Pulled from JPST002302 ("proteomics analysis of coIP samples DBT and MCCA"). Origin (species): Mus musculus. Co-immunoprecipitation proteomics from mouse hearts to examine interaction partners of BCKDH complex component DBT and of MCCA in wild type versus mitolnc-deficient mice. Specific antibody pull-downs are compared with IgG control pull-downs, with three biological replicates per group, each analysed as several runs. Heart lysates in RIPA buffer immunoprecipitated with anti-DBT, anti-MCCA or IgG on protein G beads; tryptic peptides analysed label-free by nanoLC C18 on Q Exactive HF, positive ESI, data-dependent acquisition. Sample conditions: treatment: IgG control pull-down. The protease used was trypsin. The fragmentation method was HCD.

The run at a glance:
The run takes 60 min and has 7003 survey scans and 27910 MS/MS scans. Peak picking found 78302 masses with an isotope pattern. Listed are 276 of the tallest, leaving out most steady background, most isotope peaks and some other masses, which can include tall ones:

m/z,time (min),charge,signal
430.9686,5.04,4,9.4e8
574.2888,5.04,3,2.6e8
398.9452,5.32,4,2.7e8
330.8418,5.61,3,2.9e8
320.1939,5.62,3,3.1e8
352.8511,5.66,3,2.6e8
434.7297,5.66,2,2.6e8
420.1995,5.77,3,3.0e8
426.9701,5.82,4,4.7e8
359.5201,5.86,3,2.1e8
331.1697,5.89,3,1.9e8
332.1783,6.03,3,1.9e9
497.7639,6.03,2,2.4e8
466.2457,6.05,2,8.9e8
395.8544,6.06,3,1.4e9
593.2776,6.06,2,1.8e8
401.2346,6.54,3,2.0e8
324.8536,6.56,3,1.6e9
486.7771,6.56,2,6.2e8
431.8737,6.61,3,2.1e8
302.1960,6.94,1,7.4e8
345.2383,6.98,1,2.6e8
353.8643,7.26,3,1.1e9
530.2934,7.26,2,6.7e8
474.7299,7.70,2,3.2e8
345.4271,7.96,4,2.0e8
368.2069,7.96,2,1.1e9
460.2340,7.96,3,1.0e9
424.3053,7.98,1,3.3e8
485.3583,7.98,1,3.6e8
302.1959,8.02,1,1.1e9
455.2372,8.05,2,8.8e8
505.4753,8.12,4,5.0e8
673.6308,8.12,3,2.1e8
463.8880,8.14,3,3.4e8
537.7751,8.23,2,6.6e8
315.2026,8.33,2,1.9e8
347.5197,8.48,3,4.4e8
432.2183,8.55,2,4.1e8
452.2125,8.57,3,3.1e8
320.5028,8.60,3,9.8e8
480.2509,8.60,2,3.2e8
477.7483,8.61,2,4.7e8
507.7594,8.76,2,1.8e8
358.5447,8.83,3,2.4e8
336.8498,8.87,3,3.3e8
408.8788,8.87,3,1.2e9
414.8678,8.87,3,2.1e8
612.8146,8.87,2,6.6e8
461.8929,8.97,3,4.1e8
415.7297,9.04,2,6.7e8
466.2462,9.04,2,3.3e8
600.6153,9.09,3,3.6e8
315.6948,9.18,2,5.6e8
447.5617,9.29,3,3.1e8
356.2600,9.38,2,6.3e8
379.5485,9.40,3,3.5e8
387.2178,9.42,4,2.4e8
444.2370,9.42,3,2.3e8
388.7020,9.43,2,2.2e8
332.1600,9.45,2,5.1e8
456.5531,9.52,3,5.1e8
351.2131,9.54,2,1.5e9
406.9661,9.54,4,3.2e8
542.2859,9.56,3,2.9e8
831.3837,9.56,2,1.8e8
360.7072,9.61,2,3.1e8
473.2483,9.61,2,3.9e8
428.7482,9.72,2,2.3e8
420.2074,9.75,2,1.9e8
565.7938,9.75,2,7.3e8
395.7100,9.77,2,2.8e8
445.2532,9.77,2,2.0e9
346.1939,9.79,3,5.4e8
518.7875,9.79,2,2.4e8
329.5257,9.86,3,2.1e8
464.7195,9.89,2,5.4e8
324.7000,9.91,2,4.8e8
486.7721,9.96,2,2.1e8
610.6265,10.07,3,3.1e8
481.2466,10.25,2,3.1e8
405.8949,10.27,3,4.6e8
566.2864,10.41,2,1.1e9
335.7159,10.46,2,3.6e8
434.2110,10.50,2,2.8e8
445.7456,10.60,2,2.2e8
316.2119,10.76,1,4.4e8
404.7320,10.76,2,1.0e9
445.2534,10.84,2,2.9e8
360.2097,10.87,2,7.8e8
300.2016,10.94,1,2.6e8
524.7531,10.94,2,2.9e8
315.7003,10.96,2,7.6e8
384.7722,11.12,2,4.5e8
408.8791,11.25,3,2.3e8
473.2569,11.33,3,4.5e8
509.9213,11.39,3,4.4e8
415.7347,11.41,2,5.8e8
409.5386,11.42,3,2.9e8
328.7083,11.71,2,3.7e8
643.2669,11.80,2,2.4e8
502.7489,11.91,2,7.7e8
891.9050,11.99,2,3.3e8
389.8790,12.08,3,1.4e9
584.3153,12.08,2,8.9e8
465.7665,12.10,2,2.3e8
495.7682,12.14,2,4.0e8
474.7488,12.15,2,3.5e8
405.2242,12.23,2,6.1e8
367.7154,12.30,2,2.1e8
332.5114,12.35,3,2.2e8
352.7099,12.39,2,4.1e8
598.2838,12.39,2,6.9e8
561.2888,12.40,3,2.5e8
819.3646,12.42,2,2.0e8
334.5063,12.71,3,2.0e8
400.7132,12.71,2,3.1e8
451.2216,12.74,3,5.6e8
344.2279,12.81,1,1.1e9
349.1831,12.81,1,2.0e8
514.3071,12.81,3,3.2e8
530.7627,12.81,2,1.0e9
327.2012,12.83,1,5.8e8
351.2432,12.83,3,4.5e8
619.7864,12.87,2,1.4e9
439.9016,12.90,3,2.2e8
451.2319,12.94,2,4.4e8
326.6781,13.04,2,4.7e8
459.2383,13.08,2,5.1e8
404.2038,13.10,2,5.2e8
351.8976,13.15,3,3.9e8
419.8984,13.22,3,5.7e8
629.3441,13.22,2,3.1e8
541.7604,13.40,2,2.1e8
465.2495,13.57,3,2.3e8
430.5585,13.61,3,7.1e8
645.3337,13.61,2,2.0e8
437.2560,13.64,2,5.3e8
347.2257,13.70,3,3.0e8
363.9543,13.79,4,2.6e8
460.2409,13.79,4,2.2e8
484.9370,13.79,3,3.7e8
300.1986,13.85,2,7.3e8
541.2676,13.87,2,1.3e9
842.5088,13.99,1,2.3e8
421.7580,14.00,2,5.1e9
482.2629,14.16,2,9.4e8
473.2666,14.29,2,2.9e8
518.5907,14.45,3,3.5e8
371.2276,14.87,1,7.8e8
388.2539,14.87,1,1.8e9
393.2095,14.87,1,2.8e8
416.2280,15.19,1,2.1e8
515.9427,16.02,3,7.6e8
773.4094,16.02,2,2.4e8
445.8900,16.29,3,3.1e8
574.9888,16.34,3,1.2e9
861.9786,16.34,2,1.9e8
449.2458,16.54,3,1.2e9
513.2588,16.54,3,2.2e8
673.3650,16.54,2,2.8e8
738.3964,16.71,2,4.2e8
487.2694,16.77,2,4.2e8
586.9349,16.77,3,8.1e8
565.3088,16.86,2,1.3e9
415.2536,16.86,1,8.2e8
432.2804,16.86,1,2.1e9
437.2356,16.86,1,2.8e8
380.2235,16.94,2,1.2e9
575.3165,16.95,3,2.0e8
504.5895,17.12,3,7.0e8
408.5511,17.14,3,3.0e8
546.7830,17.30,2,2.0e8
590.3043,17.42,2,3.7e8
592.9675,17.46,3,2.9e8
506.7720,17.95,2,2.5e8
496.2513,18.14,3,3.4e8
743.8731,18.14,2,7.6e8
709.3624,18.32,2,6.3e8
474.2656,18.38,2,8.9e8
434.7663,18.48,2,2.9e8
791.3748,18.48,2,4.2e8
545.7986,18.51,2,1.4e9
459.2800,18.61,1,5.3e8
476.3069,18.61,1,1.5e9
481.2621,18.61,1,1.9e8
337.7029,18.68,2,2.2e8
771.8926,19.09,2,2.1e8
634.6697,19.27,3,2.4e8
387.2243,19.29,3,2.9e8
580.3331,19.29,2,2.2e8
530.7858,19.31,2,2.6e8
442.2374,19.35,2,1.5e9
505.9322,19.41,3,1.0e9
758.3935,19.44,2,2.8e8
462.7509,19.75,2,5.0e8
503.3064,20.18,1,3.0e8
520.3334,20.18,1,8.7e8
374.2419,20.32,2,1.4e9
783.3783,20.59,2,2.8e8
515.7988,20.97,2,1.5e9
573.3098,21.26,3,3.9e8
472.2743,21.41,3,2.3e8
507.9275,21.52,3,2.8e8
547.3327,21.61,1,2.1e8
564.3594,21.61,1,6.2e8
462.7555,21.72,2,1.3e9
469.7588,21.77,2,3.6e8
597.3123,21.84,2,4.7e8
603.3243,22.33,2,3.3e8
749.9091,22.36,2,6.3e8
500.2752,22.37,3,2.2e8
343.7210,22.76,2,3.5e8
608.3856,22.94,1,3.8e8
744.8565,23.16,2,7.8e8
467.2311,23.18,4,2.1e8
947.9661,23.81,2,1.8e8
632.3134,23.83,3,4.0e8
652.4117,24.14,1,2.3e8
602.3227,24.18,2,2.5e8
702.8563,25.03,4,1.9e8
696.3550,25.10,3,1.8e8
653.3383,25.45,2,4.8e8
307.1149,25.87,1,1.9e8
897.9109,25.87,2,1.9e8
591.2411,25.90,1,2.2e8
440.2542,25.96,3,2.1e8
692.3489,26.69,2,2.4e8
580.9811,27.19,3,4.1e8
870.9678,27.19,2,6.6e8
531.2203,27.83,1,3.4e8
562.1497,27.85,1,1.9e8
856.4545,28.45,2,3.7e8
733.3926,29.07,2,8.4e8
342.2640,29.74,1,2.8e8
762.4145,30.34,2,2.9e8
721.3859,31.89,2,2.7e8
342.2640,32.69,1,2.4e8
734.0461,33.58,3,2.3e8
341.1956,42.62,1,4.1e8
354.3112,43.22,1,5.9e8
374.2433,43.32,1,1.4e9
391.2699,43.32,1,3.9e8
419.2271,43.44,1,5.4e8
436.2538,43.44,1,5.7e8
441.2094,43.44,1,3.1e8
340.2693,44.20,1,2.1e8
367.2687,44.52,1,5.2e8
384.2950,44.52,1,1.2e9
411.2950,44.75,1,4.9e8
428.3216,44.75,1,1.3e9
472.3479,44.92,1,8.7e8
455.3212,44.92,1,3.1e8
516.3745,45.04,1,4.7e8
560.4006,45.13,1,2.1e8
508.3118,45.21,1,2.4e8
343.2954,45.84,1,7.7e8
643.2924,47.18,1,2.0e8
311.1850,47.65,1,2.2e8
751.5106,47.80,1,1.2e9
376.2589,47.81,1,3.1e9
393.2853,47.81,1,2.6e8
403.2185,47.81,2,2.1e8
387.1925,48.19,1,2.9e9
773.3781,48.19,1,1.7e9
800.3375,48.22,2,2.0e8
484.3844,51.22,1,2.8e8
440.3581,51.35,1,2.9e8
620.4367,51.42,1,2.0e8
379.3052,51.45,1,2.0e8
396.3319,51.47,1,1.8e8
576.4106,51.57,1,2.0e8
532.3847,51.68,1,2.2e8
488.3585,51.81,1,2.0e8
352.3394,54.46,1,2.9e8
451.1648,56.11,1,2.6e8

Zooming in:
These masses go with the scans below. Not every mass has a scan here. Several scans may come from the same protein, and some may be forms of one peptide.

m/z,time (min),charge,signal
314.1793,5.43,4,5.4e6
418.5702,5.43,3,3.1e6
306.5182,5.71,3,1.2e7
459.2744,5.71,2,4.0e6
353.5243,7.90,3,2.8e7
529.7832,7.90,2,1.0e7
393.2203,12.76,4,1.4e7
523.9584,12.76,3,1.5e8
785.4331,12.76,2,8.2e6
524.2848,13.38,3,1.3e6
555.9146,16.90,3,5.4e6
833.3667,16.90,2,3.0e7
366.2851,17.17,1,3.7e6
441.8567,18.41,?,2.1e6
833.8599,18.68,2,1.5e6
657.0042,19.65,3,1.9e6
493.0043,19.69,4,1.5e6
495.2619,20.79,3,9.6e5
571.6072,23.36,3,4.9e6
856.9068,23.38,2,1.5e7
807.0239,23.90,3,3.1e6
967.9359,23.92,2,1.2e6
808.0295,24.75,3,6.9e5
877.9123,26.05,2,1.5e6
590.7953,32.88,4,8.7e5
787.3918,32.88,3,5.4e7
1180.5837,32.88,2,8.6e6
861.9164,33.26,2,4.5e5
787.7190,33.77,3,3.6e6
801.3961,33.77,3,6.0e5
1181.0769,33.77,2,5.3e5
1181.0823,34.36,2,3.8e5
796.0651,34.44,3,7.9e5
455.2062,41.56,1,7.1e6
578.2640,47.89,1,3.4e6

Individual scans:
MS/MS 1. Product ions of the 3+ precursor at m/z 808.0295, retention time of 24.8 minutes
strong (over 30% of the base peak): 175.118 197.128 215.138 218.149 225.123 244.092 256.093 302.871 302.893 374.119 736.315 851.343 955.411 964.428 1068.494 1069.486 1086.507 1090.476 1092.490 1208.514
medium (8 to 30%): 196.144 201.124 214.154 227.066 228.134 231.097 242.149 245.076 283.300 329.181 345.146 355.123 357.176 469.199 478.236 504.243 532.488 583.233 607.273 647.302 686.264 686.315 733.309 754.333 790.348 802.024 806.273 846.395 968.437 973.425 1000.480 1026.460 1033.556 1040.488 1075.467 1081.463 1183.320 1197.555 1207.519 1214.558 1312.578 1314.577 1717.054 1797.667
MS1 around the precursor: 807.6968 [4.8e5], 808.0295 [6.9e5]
Candidate: Q[Deamidated]LEDERNSLQDQLDEEMEAK picked at isotope +1 (40%); alternatively QLEDERNSLQ[Deamidated]DQLDEEMEAK picked at isotope +1 (25%); alternatively Q[Deamidated]LEDERNSLQ[Deamidated]DQLDEEMEAK (20%); alternatively something else (15%)
Fragment assignments (first sequence):
| m/z | ion |
|---|---|
| 851.343 | y7 |
| 964.428 | y8 |
| 218.149 | y2 |
| 215.138 | a2 |
| 736.315 | y6 |
| 1069.486 | b9-NH3 |
| 1068.494 | b9-H2O |
| 955.411 | b8-H2O |
| 244.092 | internal-QD |
| 374.119 | internal-EDE |
| 225.123 | b2-H2O |
| 1086.507 | b9 |
| 1092.490 | y9 |
| 1208.514 | y10 13C |
| 1075.467 | y9-NH3 |
| 607.273 | y5 |
| 245.076 | internal-ED |
| 802.024 | precursor-NH3(3+) |
| 478.236 | y4 |
| 242.149 | internal-LQ |
| 1207.519 | y10 |
| 329.181 | y3-H2O |
| 201.124 | y2-NH3 |
| 1081.463 | y18-NH3(2+) |
| 1312.578 | b11-NH3 |
| 357.176 | internal-LQD |
| 469.199 | b4-H2O |
| 754.333 | b6-H2O |
| 1197.555 | b10-NH3 |
| 227.066 | internal-ED-H2O |
| 973.425 | b8 |
| 1214.558 | b10 |
| 214.154 | internal-LQ-CO |

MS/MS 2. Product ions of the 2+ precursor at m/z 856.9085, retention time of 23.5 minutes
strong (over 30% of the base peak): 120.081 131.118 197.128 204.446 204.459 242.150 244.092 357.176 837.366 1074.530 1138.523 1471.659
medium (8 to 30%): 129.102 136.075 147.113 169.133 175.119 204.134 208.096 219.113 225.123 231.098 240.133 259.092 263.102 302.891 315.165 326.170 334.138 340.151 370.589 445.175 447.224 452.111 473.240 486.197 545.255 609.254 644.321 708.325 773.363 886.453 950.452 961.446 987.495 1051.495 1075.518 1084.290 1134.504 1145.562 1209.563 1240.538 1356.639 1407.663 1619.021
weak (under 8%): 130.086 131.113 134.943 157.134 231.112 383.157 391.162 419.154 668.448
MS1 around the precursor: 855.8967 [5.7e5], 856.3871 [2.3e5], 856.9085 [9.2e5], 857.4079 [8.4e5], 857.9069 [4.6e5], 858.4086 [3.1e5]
Candidate: LQDFASTIEVM[Oxidation]EEGK (99%)
Fragment assignments:
| m/z | ion |
|---|---|
| 357.176 | b3 |
| 242.150 | b2 |
| 1074.530 | y10-CH4SO |
| 120.081 | imm(F) |
| 837.366 | y7 |
| 1471.659 | y13 |
| 1138.523 | y10 |
| 1209.563 | y11 |
| 609.254 | y5 |
| 129.102 | y1-H2O |
| 1145.562 | y11-CH4SO |
| 708.325 | y6 |
| 225.123 | b2-NH3 |
| 1051.495 | y9 |
| 773.363 | y7-CH4SO |
| 340.151 | b3-NH3 |
| 545.255 | y5-CH4SO |
| 1407.663 | y13-CH4SO |
| 334.138 | internal-DFA |
| 644.321 | y6-CH4SO |
| 147.113 | y1 |
| 950.452 | y8 |
| 987.495 | y9-CH4SO |
| 886.453 | y8-CH4SO |
| 204.134 | y2 |
| 315.165 | y3-H2O |
| 1356.639 | y12 |
| 391.162 | internal-QDF |
| 130.086 | y1-NH3 |

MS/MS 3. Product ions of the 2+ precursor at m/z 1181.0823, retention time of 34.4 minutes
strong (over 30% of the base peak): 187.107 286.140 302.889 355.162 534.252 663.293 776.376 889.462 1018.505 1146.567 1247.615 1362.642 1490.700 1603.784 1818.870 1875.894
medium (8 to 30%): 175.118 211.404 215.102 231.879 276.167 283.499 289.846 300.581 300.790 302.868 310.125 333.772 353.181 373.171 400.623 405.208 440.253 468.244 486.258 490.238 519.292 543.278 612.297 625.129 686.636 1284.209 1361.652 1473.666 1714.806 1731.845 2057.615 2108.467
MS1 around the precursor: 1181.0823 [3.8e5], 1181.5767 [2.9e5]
Candidate: DVASLGSQLQDTQELLQ[Deamidated]EETR (90%)
Fragment assignments:
| m/z | ion |
|---|---|
| 1490.700 | y12 |
| 1875.894 | y16 |
| 1362.642 | y11 |
| 1603.784 | y13 |
| 663.293 | y5 |
| 1247.615 | y10 |
| 534.252 | y4 |
| 776.376 | y6 |
| 355.162 | b4-H2O |
| 1818.870 | y15 |
| 889.462 | y7 |
| 1146.567 | y9 |
| 1018.505 | y8 |
| 286.140 | b3 |
| 187.107 | a2 |
| 405.208 | y3 |
| 215.102 | b2 |
| 373.171 | b4 |
| 1473.666 | y12-NH3 |
| 1731.845 | y14 |
| 276.167 | y2 |
| 468.244 | b5-H2O |
| 1714.806 | y14-NH3 |
| 612.297 | b7-H2O |
| 175.118 | y1 |
| 486.258 | b5 |
| 543.278 | b6 |

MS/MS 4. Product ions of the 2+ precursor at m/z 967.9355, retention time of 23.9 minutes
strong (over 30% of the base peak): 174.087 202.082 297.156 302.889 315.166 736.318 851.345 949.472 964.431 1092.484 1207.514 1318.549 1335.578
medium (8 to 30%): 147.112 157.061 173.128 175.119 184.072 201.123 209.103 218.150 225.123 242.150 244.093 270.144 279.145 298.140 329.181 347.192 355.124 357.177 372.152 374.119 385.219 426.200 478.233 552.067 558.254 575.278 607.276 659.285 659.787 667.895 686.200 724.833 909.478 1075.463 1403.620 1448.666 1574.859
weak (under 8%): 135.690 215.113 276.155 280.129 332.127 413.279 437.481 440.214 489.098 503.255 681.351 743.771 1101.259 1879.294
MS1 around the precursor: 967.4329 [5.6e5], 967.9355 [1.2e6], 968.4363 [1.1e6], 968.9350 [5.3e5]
Candidate: ERNSLQDQLDEEMEAK (90%)
Fragment assignments:
| m/z | ion |
|---|---|
| 1207.514 | y10 |
| 315.166 | internal-NSL |
| 202.082 | internal-NS |
| 1318.549 | y11-NH3 |
| 851.345 | y7 |
| 964.431 | y8 |
| 297.156 | internal-NSL-H2O |
| 174.087 | internal-NS-CO |
| 1092.484 | y9 |
| 1335.578 | y11 |
| 736.318 | y6 |
| 1075.463 | y9-NH3 |
| 218.150 | y2 |
| 478.233 | y4 |
| 357.177 | internal-LQD |
| 607.276 | y5 |
| 244.093 | internal-QD |
| 242.150 | internal-LQ |
| 659.787 | y11-H2O(2+) 13C |
| 329.181 | y3-H2O |
| 201.123 | y2-NH3 |
| 1448.666 | y12 |
| 347.192 | y3 |
| 659.285 | y11-H2O(2+) |
| 147.112 | y1 |
| 374.119 | internal-DEE |
| 724.833 | y12(2+) |
| 184.072 | internal-NS-H2O |
| 372.152 | internal-QDQ |
| 332.127 | internal-MEA |

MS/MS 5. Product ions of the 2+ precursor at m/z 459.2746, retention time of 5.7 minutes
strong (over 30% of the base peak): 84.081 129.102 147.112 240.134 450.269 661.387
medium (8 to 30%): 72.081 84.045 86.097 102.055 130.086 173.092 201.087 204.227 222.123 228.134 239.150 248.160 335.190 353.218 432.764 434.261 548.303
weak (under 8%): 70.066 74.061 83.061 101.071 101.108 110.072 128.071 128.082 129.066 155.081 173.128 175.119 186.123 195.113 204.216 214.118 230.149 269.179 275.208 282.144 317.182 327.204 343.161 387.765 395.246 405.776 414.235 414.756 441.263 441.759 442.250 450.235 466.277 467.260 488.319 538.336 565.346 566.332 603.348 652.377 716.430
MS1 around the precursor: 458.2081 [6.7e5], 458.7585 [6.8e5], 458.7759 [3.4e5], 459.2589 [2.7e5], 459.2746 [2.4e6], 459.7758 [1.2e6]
Candidate: QKLNVSTK (99%)
Fragment assignments:
| m/z | ion |
|---|---|
| 129.102 | y1-H2O |
| 450.269 | precursor-H2O(2+) |
| 84.081 | imm(K-NH3) |
| 147.112 | y1 |
| 661.387 | y6 |
| 240.134 | b2-NH3 |
| 335.190 | y3 |
| 86.097 | imm(L/I) |
| 239.150 | b2-H2O |
| 130.086 | y1-NH3 |
| 548.303 | y5 |
| 72.081 | imm(V) |
| 248.160 | y2 |
| 434.261 | y4 |
| 84.045 | imm(Q-NH3) |
| 353.218 | b3-NH3 |
| 228.134 | internal-LN |
| 230.149 | y2-H2O |
| 101.071 | a1 |
| 74.061 | imm(T) |
| 467.260 | b4-NH3 |
| 214.118 | internal-NV |
| 186.123 | internal-NV-CO |
| 414.235 | internal-LNVS |
| 327.204 | internal-LNV |
| 565.346 | b5-H2O |
| 395.246 | y7(2+) |
| 652.377 | b6-H2O |
| 566.332 | b5-NH3 |
| 317.182 | y3-H2O |
| 101.108 | imm(K) |
| 466.277 | b4-H2O |

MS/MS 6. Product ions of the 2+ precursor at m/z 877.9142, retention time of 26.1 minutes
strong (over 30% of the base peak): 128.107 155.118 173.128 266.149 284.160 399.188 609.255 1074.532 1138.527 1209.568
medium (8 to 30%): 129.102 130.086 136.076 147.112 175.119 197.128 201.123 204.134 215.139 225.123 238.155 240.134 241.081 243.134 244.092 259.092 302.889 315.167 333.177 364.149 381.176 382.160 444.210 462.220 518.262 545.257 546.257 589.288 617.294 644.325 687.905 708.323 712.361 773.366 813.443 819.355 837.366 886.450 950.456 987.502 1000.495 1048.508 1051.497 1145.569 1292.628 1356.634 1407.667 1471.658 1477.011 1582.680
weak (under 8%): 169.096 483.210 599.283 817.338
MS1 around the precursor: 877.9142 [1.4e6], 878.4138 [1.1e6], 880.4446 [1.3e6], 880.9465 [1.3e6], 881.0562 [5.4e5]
Relative to scan 2, this peptide measures about 42.01 Da heavier. The peaks in common include scan 2's y6, y7, y8, y9, y10, y11, y12 and y13. Moved by the same mass: scan 2's b2 to 284.160, b3 to 399.188.
Candidate: [Acetyl]-LQDFASTIEVM[Oxidation]EEGK (80%); alternatively something else (20%)
Fragment assignments:
| m/z | ion |
|---|---|
| 128.107 | a1 |
| 399.188 | b3 |
| 266.149 | b2-H2O |
| 1138.527 | y10 |
| 284.160 | b2 |
| 1209.568 | y11 |
| 609.255 | y5 |
| 1074.532 | y10-CH4SO |
| 708.323 | y6 |
| 382.160 | b3-NH3 |
| 546.257 | b4 |
| 837.366 | y7 |
| 225.123 | internal-IE-H2O |
| 1051.497 | y9 |
| 129.102 | y1-H2O |
| 1471.658 | y13 |
| 1145.569 | y11-CH4SO |
| 381.176 | b3-H2O |
| 617.294 | b5 |
| 987.502 | y9-CH4SO |
| 644.325 | y6-CH4SO |
| 462.220 | y4 |
| 215.139 | internal-TI |
| 244.092 | internal-QD |
| 243.134 | internal-IE |
| 147.112 | y1 |
| 950.456 | y8 |
| 1407.667 | y13-CH4SO |
| 204.134 | y2 |
| 1356.634 | y12 |
| 197.128 | internal-TI-H2O |
| 130.086 | y1-NH3 |
| 315.167 | y3-H2O |
| 259.092 | internal-EE |
| 1582.680 | y14-NH3 |
| 444.210 | y4-H2O |
| 518.262 | a4 |
| 773.366 | y7-CH4SO |
| 819.355 | y7-H2O |
| 886.450 | y8-CH4SO |
| 333.177 | y3 |
| 241.081 | internal-EE-H2O |
| 545.257 | y5-CH4SO |
| 1292.628 | y12-CH4SO |
| 599.283 | b5-H2O |

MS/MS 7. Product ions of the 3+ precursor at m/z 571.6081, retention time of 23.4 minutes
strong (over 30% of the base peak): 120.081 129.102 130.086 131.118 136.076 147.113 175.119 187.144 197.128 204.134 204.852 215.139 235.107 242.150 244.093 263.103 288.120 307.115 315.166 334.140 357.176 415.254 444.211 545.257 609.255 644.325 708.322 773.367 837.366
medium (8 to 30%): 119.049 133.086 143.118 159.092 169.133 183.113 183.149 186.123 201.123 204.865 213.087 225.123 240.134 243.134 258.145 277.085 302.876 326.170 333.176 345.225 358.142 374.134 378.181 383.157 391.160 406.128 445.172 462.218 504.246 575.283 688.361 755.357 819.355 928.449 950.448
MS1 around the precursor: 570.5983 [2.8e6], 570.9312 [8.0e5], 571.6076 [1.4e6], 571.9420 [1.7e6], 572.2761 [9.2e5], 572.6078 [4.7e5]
Same neutral mass as scan 2, at another charge and at about the same time. Recurring here: that scan's b2, b3, y1, y2, y5, y6, y7 and y8.
Candidate: LQDFASTIEVM[Oxidation]EEGK (99%)
Fragment assignments:
| m/z | ion |
|---|---|
| 120.081 | imm(F) |
| 837.366 | y7 |
| 129.102 | y1-H2O |
| 708.322 | y6 |
| 609.255 | y5 |
| 773.367 | y7-CH4SO |
| 204.134 | y2 |
| 644.325 | y6-CH4SO |
| 242.150 | b2 |
| 357.176 | b3 |
| 545.257 | y5-CH4SO |
| 334.140 | internal-DFA |
| 147.113 | y1 |
| 315.166 | y3-H2O |
| 130.086 | y1-NH3 |
| 444.211 | y4-H2O |
| 819.355 | y7-H2O |
| 333.176 | y3 |
| 575.283 | b5 |
| 462.218 | y4 |
| 504.246 | b4 |
| 186.123 | y2-H2O |
| 225.123 | b2-NH3 |
| 950.448 | y8 |
| 406.128 | internal-M[Oxidation]EE |
| 391.160 | internal-QDF |

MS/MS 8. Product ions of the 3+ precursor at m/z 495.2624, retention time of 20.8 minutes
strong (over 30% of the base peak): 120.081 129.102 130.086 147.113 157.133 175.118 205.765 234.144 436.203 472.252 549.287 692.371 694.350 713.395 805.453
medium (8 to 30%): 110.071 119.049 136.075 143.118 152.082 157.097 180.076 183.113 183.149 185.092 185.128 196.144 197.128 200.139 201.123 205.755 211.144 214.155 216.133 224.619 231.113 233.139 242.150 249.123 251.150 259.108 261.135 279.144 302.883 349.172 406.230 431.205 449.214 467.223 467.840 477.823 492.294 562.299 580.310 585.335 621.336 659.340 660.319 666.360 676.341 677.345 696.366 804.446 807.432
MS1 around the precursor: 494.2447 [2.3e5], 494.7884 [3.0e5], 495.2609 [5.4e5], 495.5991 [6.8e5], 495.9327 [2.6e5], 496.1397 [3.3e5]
Candidate: [Acetyl]-HVSTLNIQLSDSK (90%)
Fragment assignments:
| m/z | ion |
|---|---|
| 129.102 | y1-H2O |
| 234.144 | y2 |
| 694.350 | b6 |
| 549.287 | y5 |
| 436.203 | y4 |
| 147.113 | y1 |
| 130.086 | y1-NH3 |
| 449.214 | b4-H2O |
| 110.071 | imm(H) |
| 279.144 | b2 |
| 467.223 | b4 |
| 660.319 | y6-NH3 |
| 152.082 | a1 |
| 251.150 | a2 |
| 261.135 | b2-H2O |
| 562.299 | b5-H2O |
| 580.310 | b5 |
| 349.172 | y3 |
| 677.345 | y6 |
| 807.432 | b7 |
| 659.340 | y6-H2O |
| 180.076 | b1 |
| 666.360 | a6 |
| 216.133 | y2-H2O |
| 676.341 | b6-H2O |

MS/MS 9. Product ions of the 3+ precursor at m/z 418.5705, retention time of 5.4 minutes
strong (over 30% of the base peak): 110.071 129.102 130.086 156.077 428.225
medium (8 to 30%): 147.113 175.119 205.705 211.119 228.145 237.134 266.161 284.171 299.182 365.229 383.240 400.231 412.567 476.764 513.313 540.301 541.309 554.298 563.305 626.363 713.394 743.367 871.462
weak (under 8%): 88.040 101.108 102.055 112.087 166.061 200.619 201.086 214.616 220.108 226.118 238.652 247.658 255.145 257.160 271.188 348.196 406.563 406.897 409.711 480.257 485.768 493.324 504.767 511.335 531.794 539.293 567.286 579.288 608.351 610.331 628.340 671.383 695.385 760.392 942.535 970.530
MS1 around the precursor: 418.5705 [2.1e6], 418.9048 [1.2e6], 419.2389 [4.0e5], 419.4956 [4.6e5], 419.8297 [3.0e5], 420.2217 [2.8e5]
Candidate: ARAELSDKVHK (99%)
Fragment assignments:
| m/z | ion |
|---|---|
| 428.225 | b4 |
| 129.102 | y1-H2O |
| 110.071 | imm(H) |
| 130.086 | y1-NH3 |
| 541.309 | b5 |
| 266.161 | y2-H2O |
| 743.367 | b7 |
| 284.171 | y2 |
| 400.231 | a4 |
| 237.134 | internal-VH |
| 147.113 | y1 |
| 412.567 | precursor-H2O(3+) |
| 554.298 | b10(2+) |
| 211.119 | b2-NH3 |
| 713.394 | y6 |
| 228.145 | b2 |
| 383.240 | y3 |
| 476.764 | b9-H2O(2+) |
| 871.462 | b8 |
| 365.229 | y3-H2O |
| 299.182 | b3 |
| 513.313 | a5 |
| 626.363 | y5 |
| 102.055 | imm(E) |
| 511.335 | y4 |
| 628.340 | b6 |
| 970.530 | b9 |
| 480.257 | internal-DKVH |
| 88.040 | imm(D) |
| 942.535 | a9 |
| 271.188 | a3 |
| 214.616 | b4(2+) |
| 485.768 | b9(2+) |
| 610.331 | b6-H2O |
| 695.385 | y6-H2O |
| 101.108 | imm(K) |
| 348.196 | y6-H2O(2+) |
| 608.351 | y5-H2O |
| 247.658 | y4-NH3(2+) |
| 201.086 | internal-AE |
| 112.087 | imm(R-NH3) |
| 493.324 | y4-H2O |

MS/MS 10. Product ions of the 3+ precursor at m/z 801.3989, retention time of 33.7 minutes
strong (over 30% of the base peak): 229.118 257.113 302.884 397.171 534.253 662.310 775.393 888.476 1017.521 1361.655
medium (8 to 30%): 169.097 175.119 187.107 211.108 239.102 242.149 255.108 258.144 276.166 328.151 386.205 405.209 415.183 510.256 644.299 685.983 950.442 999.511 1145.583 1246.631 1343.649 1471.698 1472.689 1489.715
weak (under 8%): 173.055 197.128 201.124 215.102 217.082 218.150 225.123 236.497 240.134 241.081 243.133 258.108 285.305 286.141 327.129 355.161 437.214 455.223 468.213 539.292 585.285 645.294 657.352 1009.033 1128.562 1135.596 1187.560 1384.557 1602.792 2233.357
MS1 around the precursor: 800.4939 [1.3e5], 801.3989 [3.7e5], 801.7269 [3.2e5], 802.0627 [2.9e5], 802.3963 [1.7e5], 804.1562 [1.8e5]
Compared with scan 3, the neutral mass is about 41.02 Da heavier. Shared peaks include that scan's y1, y2, y3 and y4.
Candidate: [Acetyl]-DVASLGSQLQDTQELLQEETR (80%); alternatively something else (20%)
Fragment assignments:
| m/z | ion |
|---|---|
| 229.118 | a2 |
| 775.393 | y6 |
| 257.113 | b2 |
| 662.310 | y5 |
| 397.171 | b4-H2O |
| 1017.521 | y8 |
| 1361.655 | y11 |
| 888.476 | y7 |
| 534.253 | y4 |
| 1145.583 | y9 |
| 1246.631 | y10 |
| 1489.715 | y12 |
| 276.166 | y2 |
| 328.151 | b3 |
| 405.209 | y3 |
| 239.102 | b2-H2O |
| 510.256 | b5-H2O |
| 175.119 | y1 |
| 415.183 | b4 |
| 644.299 | y5-H2O |
| 1472.689 | y12-NH3 |
| 386.205 | internal-LGSQ |
| 242.149 | internal-QL |
| 258.144 | internal-VAS |
| 1343.649 | y11-H2O |
| 999.511 | y8-H2O |
| 1471.698 | y12-H2O |
| 1128.562 | y9-NH3 |
| 258.108 | internal-QE |
| 225.123 | internal-EL-H2O |
| 585.285 | b6 |
| 217.082 | internal-DT |
| 201.124 | internal-SL |
| 1602.792 | y13 |
| 240.134 | internal-VAS-H2O |
| 243.133 | internal-EL |

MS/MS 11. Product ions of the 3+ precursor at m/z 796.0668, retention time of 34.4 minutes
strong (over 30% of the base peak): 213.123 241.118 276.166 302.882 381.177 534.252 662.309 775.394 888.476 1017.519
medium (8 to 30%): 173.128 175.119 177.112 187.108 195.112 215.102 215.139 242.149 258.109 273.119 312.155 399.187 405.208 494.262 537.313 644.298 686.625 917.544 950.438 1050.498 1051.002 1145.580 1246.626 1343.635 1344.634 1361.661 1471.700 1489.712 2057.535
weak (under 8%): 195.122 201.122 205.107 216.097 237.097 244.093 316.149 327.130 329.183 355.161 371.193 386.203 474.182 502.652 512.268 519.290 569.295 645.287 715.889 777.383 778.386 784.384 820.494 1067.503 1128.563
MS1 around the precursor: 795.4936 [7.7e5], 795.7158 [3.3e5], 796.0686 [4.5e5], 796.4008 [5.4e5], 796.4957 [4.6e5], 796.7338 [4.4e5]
Relative to scan 3, this peptide measures about 25.03 Da heavier. Recurring here: that scan's y1, y2, y3 and y4.
Candidate: [Delta:H(2)C(2)]-DVASLGSQLQDTQELLQEETR (90%)
Fragment assignments:
| m/z | ion |
|---|---|
| 213.123 | a2 |
| 241.118 | b2 |
| 381.177 | b4-H2O |
| 775.394 | y6 |
| 662.309 | y5 |
| 888.476 | y7 |
| 276.166 | y2 |
| 1017.519 | y8 |
| 534.252 | y4 |
| 312.155 | b3 |
| 494.262 | b5-H2O |
| 1361.661 | y11 |
| 399.187 | b4 |
| 1145.580 | y9 |
| 1246.626 | y10 |
| 1489.712 | y12 |
| 405.208 | y3 |
| 175.119 | y1 |
| 644.298 | y5-H2O |
| 242.149 | internal-QL |
| 1344.634 | y11-NH3 |
| 273.119 | internal-GSQ |
| 173.128 | internal-SL-CO |
| 1343.635 | y11-H2O |
| 258.109 | internal-QE |
| 1471.700 | y12-H2O |
| 201.122 | internal-SL |
| 569.295 | b6 |
| 474.182 | internal-DTQE |
| 244.093 | internal-QD |
| 329.183 | internal-SQL |
| 371.193 | a4 |
| 784.384 | b8 |
| 645.287 | y5-NH3 |
| 216.097 | internal-SQ |
| 386.203 | internal-LGSQ |
| 512.268 | b5 |

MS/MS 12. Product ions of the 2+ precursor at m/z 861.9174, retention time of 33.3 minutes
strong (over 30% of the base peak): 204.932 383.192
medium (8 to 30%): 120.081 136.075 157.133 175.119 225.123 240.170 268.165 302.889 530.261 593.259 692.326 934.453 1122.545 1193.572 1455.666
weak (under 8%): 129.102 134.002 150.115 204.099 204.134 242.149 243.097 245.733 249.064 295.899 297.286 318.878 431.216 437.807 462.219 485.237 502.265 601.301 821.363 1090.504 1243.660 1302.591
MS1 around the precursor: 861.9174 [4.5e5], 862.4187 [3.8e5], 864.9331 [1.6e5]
Candidate: [Delta:H(2)C(2)]-LQDFASTIEVMEEGK (85%); alternatively something else (15%)
Fragment assignments:
| m/z | ion |
|---|---|
| 383.192 | b3 |
| 240.170 | a2 |
| 268.165 | b2 |
| 1455.666 | y13 |
| 1193.572 | y11 |
| 593.259 | y5 |
| 530.261 | b4 |
| 120.081 | imm(F) |
| 692.326 | y6 |
| 934.453 | y8 |
| 204.134 | y2 |
| 601.301 | b5 |
| 502.265 | a4 |
| 821.363 | y7 |
| 431.216 | internal-STIE |
| 462.219 | y4 |
| 129.102 | y1-H2O |

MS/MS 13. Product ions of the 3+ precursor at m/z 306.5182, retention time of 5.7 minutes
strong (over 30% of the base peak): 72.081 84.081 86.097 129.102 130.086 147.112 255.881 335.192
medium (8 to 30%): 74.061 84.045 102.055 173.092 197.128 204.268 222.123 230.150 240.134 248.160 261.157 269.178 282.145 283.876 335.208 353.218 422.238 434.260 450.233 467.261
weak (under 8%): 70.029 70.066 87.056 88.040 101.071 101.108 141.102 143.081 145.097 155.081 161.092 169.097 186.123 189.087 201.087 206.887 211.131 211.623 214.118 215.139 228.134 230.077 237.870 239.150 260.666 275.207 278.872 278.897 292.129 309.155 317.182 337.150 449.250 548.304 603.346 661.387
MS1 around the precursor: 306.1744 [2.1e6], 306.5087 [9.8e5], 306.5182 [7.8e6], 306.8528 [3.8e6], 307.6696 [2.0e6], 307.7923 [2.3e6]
Same neutral mass as scan 5, at another charge and at about the same time. Shared peaks include scan 5's y1, y2, y3, y4, y5 and y6.
Candidate: QKLNVSTK (99%)
Fragment assignments:
| m/z | ion |
|---|---|
| 72.081 | imm(V) |
| 129.102 | y1-H2O |
| 84.081 | imm(K-NH3) |
| 86.097 | imm(L/I) |
| 147.112 | y1 |
| 335.192 | y3 |
| 130.086 | y1-NH3 |
| 248.160 | y2 |
| 240.134 | b2-NH3 |
| 84.045 | imm(Q-NH3) |
| 353.218 | b3-NH3 |
| 467.261 | b4-NH3 |
| 74.061 | y1(2+) |
| 230.150 | y2-H2O |
| 434.260 | y4 |
| 548.304 | y5 |
| 186.123 | internal-NV-CO |
| 101.071 | a1 |
| 161.092 | internal-ST-CO |
| 189.087 | internal-ST |
| 661.387 | y6 |
| 228.134 | internal-LN |
| 87.056 | imm(N) |
| 214.118 | internal-NV |
| 317.182 | y3-H2O |
| 101.108 | imm(K) |
| 239.150 | b2-H2O |

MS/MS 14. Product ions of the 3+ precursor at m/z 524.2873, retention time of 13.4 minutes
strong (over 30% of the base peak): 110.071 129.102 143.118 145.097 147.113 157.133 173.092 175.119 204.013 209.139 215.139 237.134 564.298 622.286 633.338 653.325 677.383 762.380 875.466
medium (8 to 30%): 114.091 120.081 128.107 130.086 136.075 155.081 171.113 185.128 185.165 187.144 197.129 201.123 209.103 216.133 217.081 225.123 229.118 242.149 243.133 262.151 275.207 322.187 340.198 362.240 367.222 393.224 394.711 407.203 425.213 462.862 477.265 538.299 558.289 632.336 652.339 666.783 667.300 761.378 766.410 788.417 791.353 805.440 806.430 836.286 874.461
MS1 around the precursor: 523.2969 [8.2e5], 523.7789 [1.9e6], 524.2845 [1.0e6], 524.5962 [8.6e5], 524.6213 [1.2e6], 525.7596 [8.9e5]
Candidate: HVSTLN[Deamidated]IQLSDSKK (99%)
Fragment assignments:
| m/z | ion |
|---|---|
| 653.325 | b6 |
| 129.102 | y1-H2O |
| 564.298 | y5 |
| 237.134 | b2 |
| 677.383 | y6 |
| 110.071 | imm(H) |
| 209.139 | a2 |
| 147.113 | y1 |
| 362.240 | y3 |
| 788.417 | y7-NH3 |
| 130.086 | y1-NH3 |
| 766.410 | b7 |
| 425.213 | b4 |
| 538.299 | b5 |
| 407.203 | b4-H2O |
| 805.440 | y7 |
| 394.711 | y7-NH3(2+) |
| 477.265 | y4 |
| 275.207 | y2 |

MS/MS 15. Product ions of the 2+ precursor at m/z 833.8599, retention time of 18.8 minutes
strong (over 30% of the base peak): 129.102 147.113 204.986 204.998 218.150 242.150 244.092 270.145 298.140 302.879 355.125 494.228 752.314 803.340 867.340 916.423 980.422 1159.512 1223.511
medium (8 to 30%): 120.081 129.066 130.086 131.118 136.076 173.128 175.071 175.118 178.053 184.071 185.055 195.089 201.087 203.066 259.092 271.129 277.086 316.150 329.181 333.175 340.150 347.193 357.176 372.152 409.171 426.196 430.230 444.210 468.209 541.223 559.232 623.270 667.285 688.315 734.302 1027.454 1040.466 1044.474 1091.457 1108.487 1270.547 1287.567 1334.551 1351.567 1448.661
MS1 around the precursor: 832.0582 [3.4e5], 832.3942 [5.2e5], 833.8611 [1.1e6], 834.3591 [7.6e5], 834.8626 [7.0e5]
Relative to scan 4, this peptide measures about 268.15 Da lighter. Recurring here: scan 4's y1, y2 and y3.
Candidate: N[Deamidated]SLQDQLDEEM[Oxidation]EAK (99%)
Fragment assignments:
| m/z | ion |
|---|---|
| 867.340 | y7 |
| 1223.511 | y10 |
| 129.102 | y1-H2O |
| 298.140 | b3-H2O |
| 980.422 | y8 |
| 1159.512 | y10-CH4SO |
| 147.113 | y1 |
| 218.150 | y2 |
| 752.314 | y6 |
| 244.092 | internal-QD |
| 916.423 | y8-CH4SO |
| 242.150 | internal-LQ |
| 803.340 | y7-CH4SO |
| 494.228 | y4 |
| 1091.457 | y9-NH3 |
| 623.270 | y5 |
| 688.315 | y6-CH4SO |
| 667.285 | y11-H2O(2+) |
| 203.066 | b2 |
| 130.086 | y1-NH3 |
| 329.181 | y3-H2O |
| 430.230 | y4-CH4SO |
| 1334.551 | y11-NH3 |
| 316.150 | b3 |
| 1108.487 | y9 |
| 357.176 | internal-LQD |
| 347.193 | y3 |
| 444.210 | b4 |
| 372.152 | internal-QDQ |
| 1351.567 | y11 |
| 201.087 | internal-EA |
| 185.055 | b2-H2O |
| 277.086 | internal-EM[Oxidation] |
| 175.071 | a2 |
| 1287.567 | y11-CH4SO |
| 541.223 | b5-H2O |
| 426.196 | b4-H2O |
| 734.302 | y6-H2O |
| 559.232 | b5 |
| 259.092 | internal-EE |

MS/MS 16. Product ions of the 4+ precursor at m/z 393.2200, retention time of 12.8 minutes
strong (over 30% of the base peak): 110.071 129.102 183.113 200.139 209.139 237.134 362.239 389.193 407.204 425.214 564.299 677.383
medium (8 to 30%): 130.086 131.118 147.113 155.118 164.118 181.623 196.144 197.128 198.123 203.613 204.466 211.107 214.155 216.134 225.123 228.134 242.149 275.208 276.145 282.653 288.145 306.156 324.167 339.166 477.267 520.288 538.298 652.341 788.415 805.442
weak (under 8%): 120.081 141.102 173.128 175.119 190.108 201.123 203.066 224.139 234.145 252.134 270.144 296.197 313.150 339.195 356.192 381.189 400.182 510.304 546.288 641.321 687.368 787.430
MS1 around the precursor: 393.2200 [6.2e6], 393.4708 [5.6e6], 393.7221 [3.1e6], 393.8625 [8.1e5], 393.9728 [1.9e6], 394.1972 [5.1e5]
Relative to scan 14, this peptide measures about 0.99 Da lighter. Shared peaks include that scan's b5, y1, y2, y3, y4, y5, y6 and y7. Shifted by that mass: that scan's b6 to 652.341.
Candidate: HVSTLNIQLSDSKK (99%)
Fragment assignments:
| m/z | ion |
|---|---|
| 237.134 | b2 |
| 129.102 | y1-H2O |
| 209.139 | a2 |
| 564.299 | y5 |
| 425.214 | b4 |
| 407.204 | b4-H2O |
| 110.071 | imm(H) |
| 200.139 | internal-LN-CO |
| 677.383 | y6 |
| 362.239 | y3 |
| 183.113 | internal-LS-H2O |
| 216.134 | internal-SK |
| 788.415 | y7-NH3 |
| 147.113 | y1 |
| 652.341 | b6 |
| 130.086 | y1-NH3 |
| 228.134 | internal-LN |
| 477.267 | y4 |
| 805.442 | y7 |
| 538.298 | b5 |
| 324.167 | b3 |
| 242.149 | internal-IQ |
| 306.156 | b3-H2O |
| 275.208 | y2 |
| 181.623 | y3(2+) |
| 520.288 | b5-H2O |
| 282.653 | y5(2+) |
| 214.155 | internal-IQ-CO |
| 198.123 | internal-SK-H2O |
| 203.066 | internal-SD |
| 510.304 | a5 |
| 787.430 | y7-H2O |
| 339.195 | y6(2+) |
| 546.288 | y5-H2O |
| 201.123 | internal-LS |
| 356.192 | internal-NIQ |
| 173.128 | internal-LS-CO |

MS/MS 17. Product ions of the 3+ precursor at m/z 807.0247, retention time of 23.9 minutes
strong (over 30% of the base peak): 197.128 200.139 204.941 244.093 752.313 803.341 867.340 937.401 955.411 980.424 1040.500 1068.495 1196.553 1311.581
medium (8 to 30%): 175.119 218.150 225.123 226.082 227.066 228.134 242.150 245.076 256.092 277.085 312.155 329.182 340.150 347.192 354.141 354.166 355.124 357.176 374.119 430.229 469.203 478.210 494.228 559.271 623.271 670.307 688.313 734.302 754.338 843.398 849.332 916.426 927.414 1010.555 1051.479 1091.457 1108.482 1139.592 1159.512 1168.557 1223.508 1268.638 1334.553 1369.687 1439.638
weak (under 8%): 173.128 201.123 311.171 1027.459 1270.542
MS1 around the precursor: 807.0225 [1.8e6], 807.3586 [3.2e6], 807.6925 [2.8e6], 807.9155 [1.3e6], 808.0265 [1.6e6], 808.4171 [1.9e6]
Compared with scan 15, the neutral mass is about 752.35 Da heavier. The peaks in common include that scan's y3, y4, y5, y6, y7, y8, y9 and y10. Shifted by that mass: that scan's b2 to 955.411 (b8 here), b3 to 1068.495 (b9 here), b4 to 1196.553 (b10 here), b5 to 1311.581 (b11 here).
Candidate: [Gln->pyro-Glu]-QLEDERNSLQDQLDEEM[Oxidation]EAK (99%)
Fragment assignments:
| m/z | ion |
|---|---|
| 1068.495 | b9 |
| 867.340 | y7 |
| 955.411 | b8 |
| 803.341 | y7-CH4SO |
| 980.424 | y8 |
| 1196.553 | b10 |
| 244.093 | internal-QD |
| 1040.500 | a9 |
| 197.128 | a2 |
| 1311.581 | b11 |
| 200.139 | y2-H2O |
| 937.401 | b8-H2O |
| 752.313 | y6 |
| 218.150 | y2 |
| 916.426 | y8-CH4SO |
| 478.210 | b8(2+) |
| 227.066 | internal-ED-H2O |
| 1439.638 | b12 |
| 1223.508 | y10 |
| 927.414 | a8 |
| 245.076 | internal-ED |
| 494.228 | y4 |
| 225.123 | b2 |
| 1159.512 | y10-CH4SO |
| 469.203 | b8-H2O(2+) |
| 623.271 | y5 |
| 329.182 | y3-H2O |
| 1091.457 | y9-NH3 |
| 430.229 | y4-CH4SO |
| 688.313 | y6-CH4SO |
| 754.338 | b6 |
| 354.166 | b3 |
| 734.302 | y6-H2O |
| 559.271 | y5-CH4SO |
| 1168.557 | a10 |
| 277.085 | internal-EM[Oxidation] |
| 357.176 | internal-LQD |
| 242.150 | internal-LQ |
| 1108.482 | y9 |
| 849.332 | y7-H2O |
| 374.119 | internal-EDE |
| 347.192 | y3 |
| 201.123 | y2-NH3 |

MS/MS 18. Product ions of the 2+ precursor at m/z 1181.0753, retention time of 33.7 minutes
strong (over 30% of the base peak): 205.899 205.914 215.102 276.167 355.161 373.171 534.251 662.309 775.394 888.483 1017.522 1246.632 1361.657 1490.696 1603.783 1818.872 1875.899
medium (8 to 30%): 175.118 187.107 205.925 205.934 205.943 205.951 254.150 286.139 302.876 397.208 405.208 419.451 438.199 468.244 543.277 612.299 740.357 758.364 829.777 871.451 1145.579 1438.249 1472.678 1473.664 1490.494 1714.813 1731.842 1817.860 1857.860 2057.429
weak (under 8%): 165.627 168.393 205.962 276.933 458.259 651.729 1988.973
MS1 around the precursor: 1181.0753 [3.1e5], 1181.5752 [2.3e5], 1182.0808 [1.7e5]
Same precursor as scan 3. A modification may sit on another residue here, which would move the fragments between the two sites. The peaks in common include scan 3's y2, y3, y4, y12, y13, y14, y15 and y16.
Candidate: DVASLGSQLQ[Deamidated]DTQELLQEETR (99%)
Fragment assignments:
| m/z | ion |
|---|---|
| 1490.696 | y12 |
| 1875.899 | y16 |
| 1603.783 | y13 |
| 1361.657 | y11 |
| 662.309 | y5 |
| 775.394 | y6 |
| 355.161 | b4-H2O |
| 1246.632 | y10 |
| 215.102 | b2 |
| 534.251 | y4 |
| 888.483 | y7 |
| 1017.522 | y8 |
| 1818.872 | y15 |
| 276.167 | y2 |
| 373.171 | b4 |
| 1145.579 | y9 |
| 286.139 | b3 |
| 187.107 | a2 |
| 1714.813 | y14-NH3 |
| 405.208 | y3 |
| 1472.678 | y12-H2O |
| 468.244 | b5-H2O |
| 1731.842 | y14 |
| 871.451 | b9 |
| 740.357 | b8-H2O |
| 175.118 | y1 |
| 1473.664 | b14 |
| 543.277 | b6 |
| 758.364 | b8 |
| 612.299 | b7-H2O |
| 1988.973 | y17 |

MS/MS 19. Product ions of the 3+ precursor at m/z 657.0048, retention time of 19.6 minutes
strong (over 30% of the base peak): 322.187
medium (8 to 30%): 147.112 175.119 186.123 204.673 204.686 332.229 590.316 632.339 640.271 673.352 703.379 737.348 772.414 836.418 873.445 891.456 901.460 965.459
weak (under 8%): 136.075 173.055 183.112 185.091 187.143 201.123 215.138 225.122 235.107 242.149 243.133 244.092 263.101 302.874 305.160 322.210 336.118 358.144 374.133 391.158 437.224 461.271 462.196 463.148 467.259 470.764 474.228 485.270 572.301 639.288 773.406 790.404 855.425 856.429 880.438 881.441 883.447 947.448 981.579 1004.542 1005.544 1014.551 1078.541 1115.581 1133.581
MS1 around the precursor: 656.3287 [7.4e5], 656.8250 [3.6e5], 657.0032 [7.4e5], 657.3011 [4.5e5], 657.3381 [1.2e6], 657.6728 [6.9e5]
Candidate: KLQDFASTIEVM[Oxidation]EEGKK (99%)
Fragment assignments:
| m/z | ion |
|---|---|
| 965.459 | y8 |
| 772.414 | y7-CH4SO |
| 901.460 | y8-CH4SO |
| 891.456 | b8 |
| 737.348 | y6 |
| 836.418 | y7 |
| 873.445 | b8-H2O |
| 673.352 | y6-CH4SO |
| 703.379 | b6 |
| 590.316 | y5 |
| 147.112 | y1 |
| 332.229 | y3 |
| 632.339 | b5 |
| 1133.581 | b10 |
| 485.270 | b4 |
| 1078.541 | y9 |
| 947.448 | y8-H2O |
| 461.271 | y4 |
| 1115.581 | b10-H2O |
| 790.404 | b7 |
| 572.301 | y5-H2O |
| 462.196 | internal-QDFA |
| 1014.551 | y9-CH4SO |
| 474.228 | y8-H2O(2+) |
| 437.224 | b8-H2O(2+) |
| 1005.544 | b9 13C |
| 1004.542 | b9 |
| 467.259 | b4-H2O |
| 391.158 | internal-QDF |
| 463.148 | internal-M[Oxidation]EEG |

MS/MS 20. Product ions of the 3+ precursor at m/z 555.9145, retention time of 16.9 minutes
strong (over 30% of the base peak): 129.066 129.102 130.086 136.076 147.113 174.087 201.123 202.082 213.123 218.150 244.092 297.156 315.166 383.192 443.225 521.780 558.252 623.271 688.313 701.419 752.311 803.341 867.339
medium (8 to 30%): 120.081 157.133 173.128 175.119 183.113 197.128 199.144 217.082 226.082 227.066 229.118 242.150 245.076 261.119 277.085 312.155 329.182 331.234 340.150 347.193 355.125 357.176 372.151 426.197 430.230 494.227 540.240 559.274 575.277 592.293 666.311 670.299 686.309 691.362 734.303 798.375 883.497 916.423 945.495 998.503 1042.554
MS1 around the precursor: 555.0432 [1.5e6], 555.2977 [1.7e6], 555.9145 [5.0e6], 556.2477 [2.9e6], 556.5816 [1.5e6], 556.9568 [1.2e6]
Against scan 15, this peptide measures about 0.98 Da lighter. The peaks in common include that scan's y1, y2, y3, y4, y5, y6 and y7. Shifted by that mass: that scan's b2 to 202.082, b3 to 315.166, b4 to 443.225, b5 to 558.252.
Candidate: NSLQDQLDEEM[Oxidation]EAK (99%)
Fragment assignments:
| m/z | ion |
|---|---|
| 867.339 | y7 |
| 129.102 | y1-H2O |
| 803.341 | y7-CH4SO |
| 315.166 | b3 |
| 147.113 | y1 |
| 752.311 | y6 |
| 202.082 | b2 |
| 218.150 | y2 |
| 130.086 | y1-NH3 |
| 623.271 | y5 |
| 688.313 | y6-CH4SO |
| 174.087 | a2 |
| 201.123 | y2-NH3 |
| 297.156 | b3-H2O |
| 443.225 | b4 |
| 558.252 | b5 |
| 494.227 | y4 |
| 329.182 | y3-H2O |
| 357.176 | internal-LQD |
| 430.230 | y4-CH4SO |
| 559.274 | y5-CH4SO |
| 916.423 | y8-CH4SO |
| 426.197 | b4-NH3 |
| 347.193 | y3 |
| 734.303 | y6-H2O |
| 686.309 | b6 |
| 540.240 | b5-H2O |
| 372.151 | internal-QDQ |

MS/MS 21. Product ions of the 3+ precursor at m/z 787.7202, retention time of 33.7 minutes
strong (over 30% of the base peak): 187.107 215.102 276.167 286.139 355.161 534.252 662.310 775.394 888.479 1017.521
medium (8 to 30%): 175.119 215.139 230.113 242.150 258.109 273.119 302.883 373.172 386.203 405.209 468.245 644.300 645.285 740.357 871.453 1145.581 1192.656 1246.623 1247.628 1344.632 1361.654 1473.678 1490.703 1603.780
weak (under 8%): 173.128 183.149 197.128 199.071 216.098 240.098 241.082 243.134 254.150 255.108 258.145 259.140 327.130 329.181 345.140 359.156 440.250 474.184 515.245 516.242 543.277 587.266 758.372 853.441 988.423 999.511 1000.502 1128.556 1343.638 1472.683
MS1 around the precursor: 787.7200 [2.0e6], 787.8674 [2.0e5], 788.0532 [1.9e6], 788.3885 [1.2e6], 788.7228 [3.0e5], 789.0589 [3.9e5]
The same neutral mass as scan 18, at another charge and at about the same time. The peaks in common include that scan's y6, y7, y8, y9, y10, y11, y12 and y13.
Candidate: DVASLGSQLQ[Deamidated]DTQELLQEETR (99%)
Fragment assignments:
| m/z | ion |
|---|---|
| 775.394 | y6 |
| 187.107 | a2 |
| 662.310 | y5 |
| 215.102 | b2 |
| 888.479 | y7 |
| 534.252 | y4 |
| 1017.521 | y8 |
| 355.161 | b4-H2O |
| 276.167 | y2 |
| 286.139 | b3 |
| 1361.654 | y11 |
| 405.209 | y3 |
| 1145.581 | y9 |
| 175.119 | y1 |
| 373.172 | b4 |
| 468.245 | b5-H2O |
| 645.285 | y5-NH3 |
| 1490.703 | y12 |
| 644.300 | y5-H2O |
| 871.453 | b9 |
| 740.357 | b8-H2O |
| 230.113 | internal-TQ |
| 258.109 | internal-QE |
| 1603.780 | y13 |
| 273.119 | internal-GSQ |
| 215.139 | internal-LQ[Deamidated]-CO |
| 1344.632 | b13 |
| 1247.628 | y10 13C |
| 386.203 | internal-LGSQ |
| 1246.623 | y10 |
| 1473.678 | b14 |
| 242.150 | internal-QL |
| 216.098 | internal-SQ |
| 1000.502 | b10 |
| 1128.556 | y9-NH3 |
| 758.372 | b8 |
| 329.181 | internal-SQL |
| 359.156 | internal-TQE |
| 516.242 | y4-H2O |
| 999.511 | y8-H2O |
| 258.145 | a3 |
| 327.130 | internal-DTQ-H2O |
| 1472.683 | y12-H2O |
| 243.134 | internal-LQ[Deamidated] |
| 853.441 | b9-H2O |
| 255.108 | internal-GSQ-H2O |
| 543.277 | b6 |
| 259.140 | y2-NH3 |
| 240.098 | internal-QE-H2O |
| 1343.638 | y11-H2O |
| 345.140 | internal-DTQ |
| 474.184 | internal-Q[Deamidated]DTQ |

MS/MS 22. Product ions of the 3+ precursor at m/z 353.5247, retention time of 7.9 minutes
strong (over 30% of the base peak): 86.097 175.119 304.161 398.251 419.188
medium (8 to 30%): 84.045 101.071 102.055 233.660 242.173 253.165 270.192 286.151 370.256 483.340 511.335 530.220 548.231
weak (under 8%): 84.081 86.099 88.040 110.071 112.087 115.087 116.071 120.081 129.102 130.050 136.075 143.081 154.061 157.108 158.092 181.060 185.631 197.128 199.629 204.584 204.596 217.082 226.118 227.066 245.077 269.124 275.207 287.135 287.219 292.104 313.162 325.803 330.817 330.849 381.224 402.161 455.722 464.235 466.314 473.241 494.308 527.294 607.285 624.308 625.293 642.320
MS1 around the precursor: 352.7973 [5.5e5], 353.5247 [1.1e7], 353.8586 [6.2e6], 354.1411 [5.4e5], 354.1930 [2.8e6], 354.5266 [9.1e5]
Candidate: LRQLEDER (99%)
Fragment assignments:
| m/z | ion |
|---|---|
| 86.097 | imm(L/I) |
| 304.161 | y2 |
| 398.251 | b3 |
| 175.119 | y1 |
| 419.188 | y3 |
| 102.055 | imm(E) |
| 84.045 | imm(E-H2O) |
| 270.192 | b2 |
| 253.165 | b2-NH3 |
| 530.220 | y4-H2O |
| 370.256 | a3 |
| 511.335 | b4 |
| 548.231 | y4 |
| 483.340 | a4 |
| 101.071 | imm(Q) |
| 286.151 | y2-H2O |
| 158.092 | y1-NH3 |
| 199.629 | b3(2+) |
| 473.241 | y7(2+) |
| 112.087 | imm(R-NH3) |
| 287.135 | y2-NH3 |
| 381.224 | b3-NH3 |
| 464.235 | y7-H2O(2+) |
| 157.108 | y1-H2O |
| 494.308 | b4-NH3 |
| 245.077 | internal-ED |
| 227.066 | internal-ED-H2O |
| 217.082 | internal-ED-CO |
| 527.294 | internal-RQLE |
| 402.161 | y3-NH3 |
| 88.040 | imm(D) |

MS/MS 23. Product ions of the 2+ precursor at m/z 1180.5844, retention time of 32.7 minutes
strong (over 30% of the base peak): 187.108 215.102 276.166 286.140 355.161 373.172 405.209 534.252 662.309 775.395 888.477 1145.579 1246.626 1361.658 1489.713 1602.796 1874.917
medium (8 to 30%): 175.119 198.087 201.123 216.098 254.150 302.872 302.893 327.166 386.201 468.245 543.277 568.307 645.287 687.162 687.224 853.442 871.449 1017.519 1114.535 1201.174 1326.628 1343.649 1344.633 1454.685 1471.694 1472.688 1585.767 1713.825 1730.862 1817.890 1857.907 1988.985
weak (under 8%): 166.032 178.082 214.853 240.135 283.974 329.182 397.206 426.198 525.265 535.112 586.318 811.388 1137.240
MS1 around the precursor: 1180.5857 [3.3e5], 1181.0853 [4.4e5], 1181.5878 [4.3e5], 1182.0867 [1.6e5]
Relative to scan 18, the neutral mass is about 0.98 Da lighter. Shared peaks include scan 18's y4, y5, y6, y7, y8, y9, y10 and y11. Moved by the same mass: that scan's b14 to 1472.688, y12 to 1489.713, y13 to 1602.796, y14 to 1730.862, y15 to 1817.890.
Candidate: DVASLGSQLQDTQELLQEETR (99%)
Fragment assignments:
| m/z | ion |
|---|---|
| 1489.713 | y12 |
| 662.309 | y5 |
| 1361.658 | y11 |
| 1602.796 | y13 |
| 775.395 | y6 |
| 1874.917 | y16 |
| 1246.626 | y10 |
| 534.252 | y4 |
| 355.161 | b4-H2O |
| 888.477 | y7 |
| 215.102 | b2 |
| 1145.579 | y9 |
| 286.140 | b3 |
| 405.209 | y3 |
| 373.172 | b4 |
| 187.108 | a2 |
| 276.166 | y2 |
| 1017.519 | y8 |
| 468.245 | b5-H2O |
| 1472.688 | b14 |
| 871.449 | b9 |
| 1730.862 | y14 |
| 175.119 | y1 |
| 1817.890 | y15 |
| 216.098 | internal-SQ |
| 645.287 | y5-NH3 |
| 1713.825 | y14-NH3 |
| 543.277 | b6 |
| 1344.633 | y11-NH3 |
| 1471.694 | y12-H2O |
| 386.201 | internal-LGSQ |
| 1585.767 | b15 |
| 1343.649 | b13 |
| 853.442 | b9-H2O |
| 1454.685 | b14-H2O |
| 201.123 | internal-SL |
| 1326.628 | b13-NH3 |
| 1114.535 | b11 |
| 198.087 | internal-SQ-H2O |
| 525.265 | b6-H2O |
| 329.182 | internal-SQL |

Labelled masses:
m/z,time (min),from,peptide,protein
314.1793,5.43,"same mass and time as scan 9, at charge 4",ARAELSDKVHK,Myh11
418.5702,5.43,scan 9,ARAELSDKVHK,Myh11
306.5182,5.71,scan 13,QKLNVSTK,Myh11
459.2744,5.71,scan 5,QKLNVSTK,Myh11
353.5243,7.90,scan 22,LRQLEDER,Myh11
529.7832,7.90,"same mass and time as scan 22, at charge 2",LRQLEDER,Myh11
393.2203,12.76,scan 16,HVSTLNIQLSDSKK,Myh11
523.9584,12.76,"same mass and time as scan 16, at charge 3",HVSTLNIQLSDSKK,Myh11
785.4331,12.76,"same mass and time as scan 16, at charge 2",HVSTLNIQLSDSKK,Myh11
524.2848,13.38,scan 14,HVSTLN[Deamidated]IQLSDSKK,Myh11
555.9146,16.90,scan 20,NSLQDQLDEEM[Oxidation]EAK,Myh11
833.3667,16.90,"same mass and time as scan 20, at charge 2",NSLQDQLDEEM[Oxidation]EAK,Myh11
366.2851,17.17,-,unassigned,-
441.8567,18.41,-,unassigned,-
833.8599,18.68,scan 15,N[Deamidated]SLQDQLDEEM[Oxidation]EAK,Myh11
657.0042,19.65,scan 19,KLQDFASTIEVM[Oxidation]EEGKK,Myh11
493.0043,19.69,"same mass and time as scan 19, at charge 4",KLQDFASTIEVM[Oxidation]EEGKK,Myh11
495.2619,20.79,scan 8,[Acetyl]-HVSTLNIQLSDSK,Myh11
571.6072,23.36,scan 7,LQDFASTIEVM[Oxidation]EEGK,Myh11
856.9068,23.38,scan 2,LQDFASTIEVM[Oxidation]EEGK,Myh11
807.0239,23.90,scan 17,[Gln->pyro-Glu]-QLEDERNSLQDQLDEEM[Oxidation]EAK,Myh11
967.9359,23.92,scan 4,ERNSLQDQLDEEMEAK,Myh11
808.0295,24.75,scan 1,Q[Deamidated]LEDERNSLQDQLDEEMEAK picked at isotope +1 (uncertain),Myh11
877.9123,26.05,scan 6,[Acetyl]-LQDFASTIEVM[Oxidation]EEGK (uncertain),"Myh11, if the peptide is right"
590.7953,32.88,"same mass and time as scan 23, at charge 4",DVASLGSQLQDTQELLQEETR,Myh11
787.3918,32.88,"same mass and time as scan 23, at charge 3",DVASLGSQLQDTQELLQEETR,Myh11
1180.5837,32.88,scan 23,DVASLGSQLQDTQELLQEETR,Myh11
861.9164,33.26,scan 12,[Delta:H(2)C(2)]-LQDFASTIEVMEEGK,Myh11
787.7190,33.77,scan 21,DVASLGSQLQ[Deamidated]DTQELLQEETR,Myh11
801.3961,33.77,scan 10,[Acetyl]-DVASLGSQLQDTQELLQEETR (uncertain),"Myh11, if the peptide is right"
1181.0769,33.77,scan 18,DVASLGSQLQ[Deamidated]DTQELLQEETR,Myh11
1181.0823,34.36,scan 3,DVASLGSQLQDTQELLQ[Deamidated]EETR,Myh11
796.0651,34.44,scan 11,[Delta:H(2)C(2)]-DVASLGSQLQDTQELLQEETR,Myh11
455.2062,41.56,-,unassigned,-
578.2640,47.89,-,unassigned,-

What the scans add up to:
- Scans 1, 2, 3, 4, 5, 7, 8, 9, 11, 12, 13, 14, 15, 16, 17, 18, 19, 20, 21, 22 and 23: 11 peptides of Myosin-11 (Myh11, O08638). These scans cover residues 1274-1284, 1309-1359 and 1365-1395 of its 1972 residues. Scans 6 and 10 may belong here too.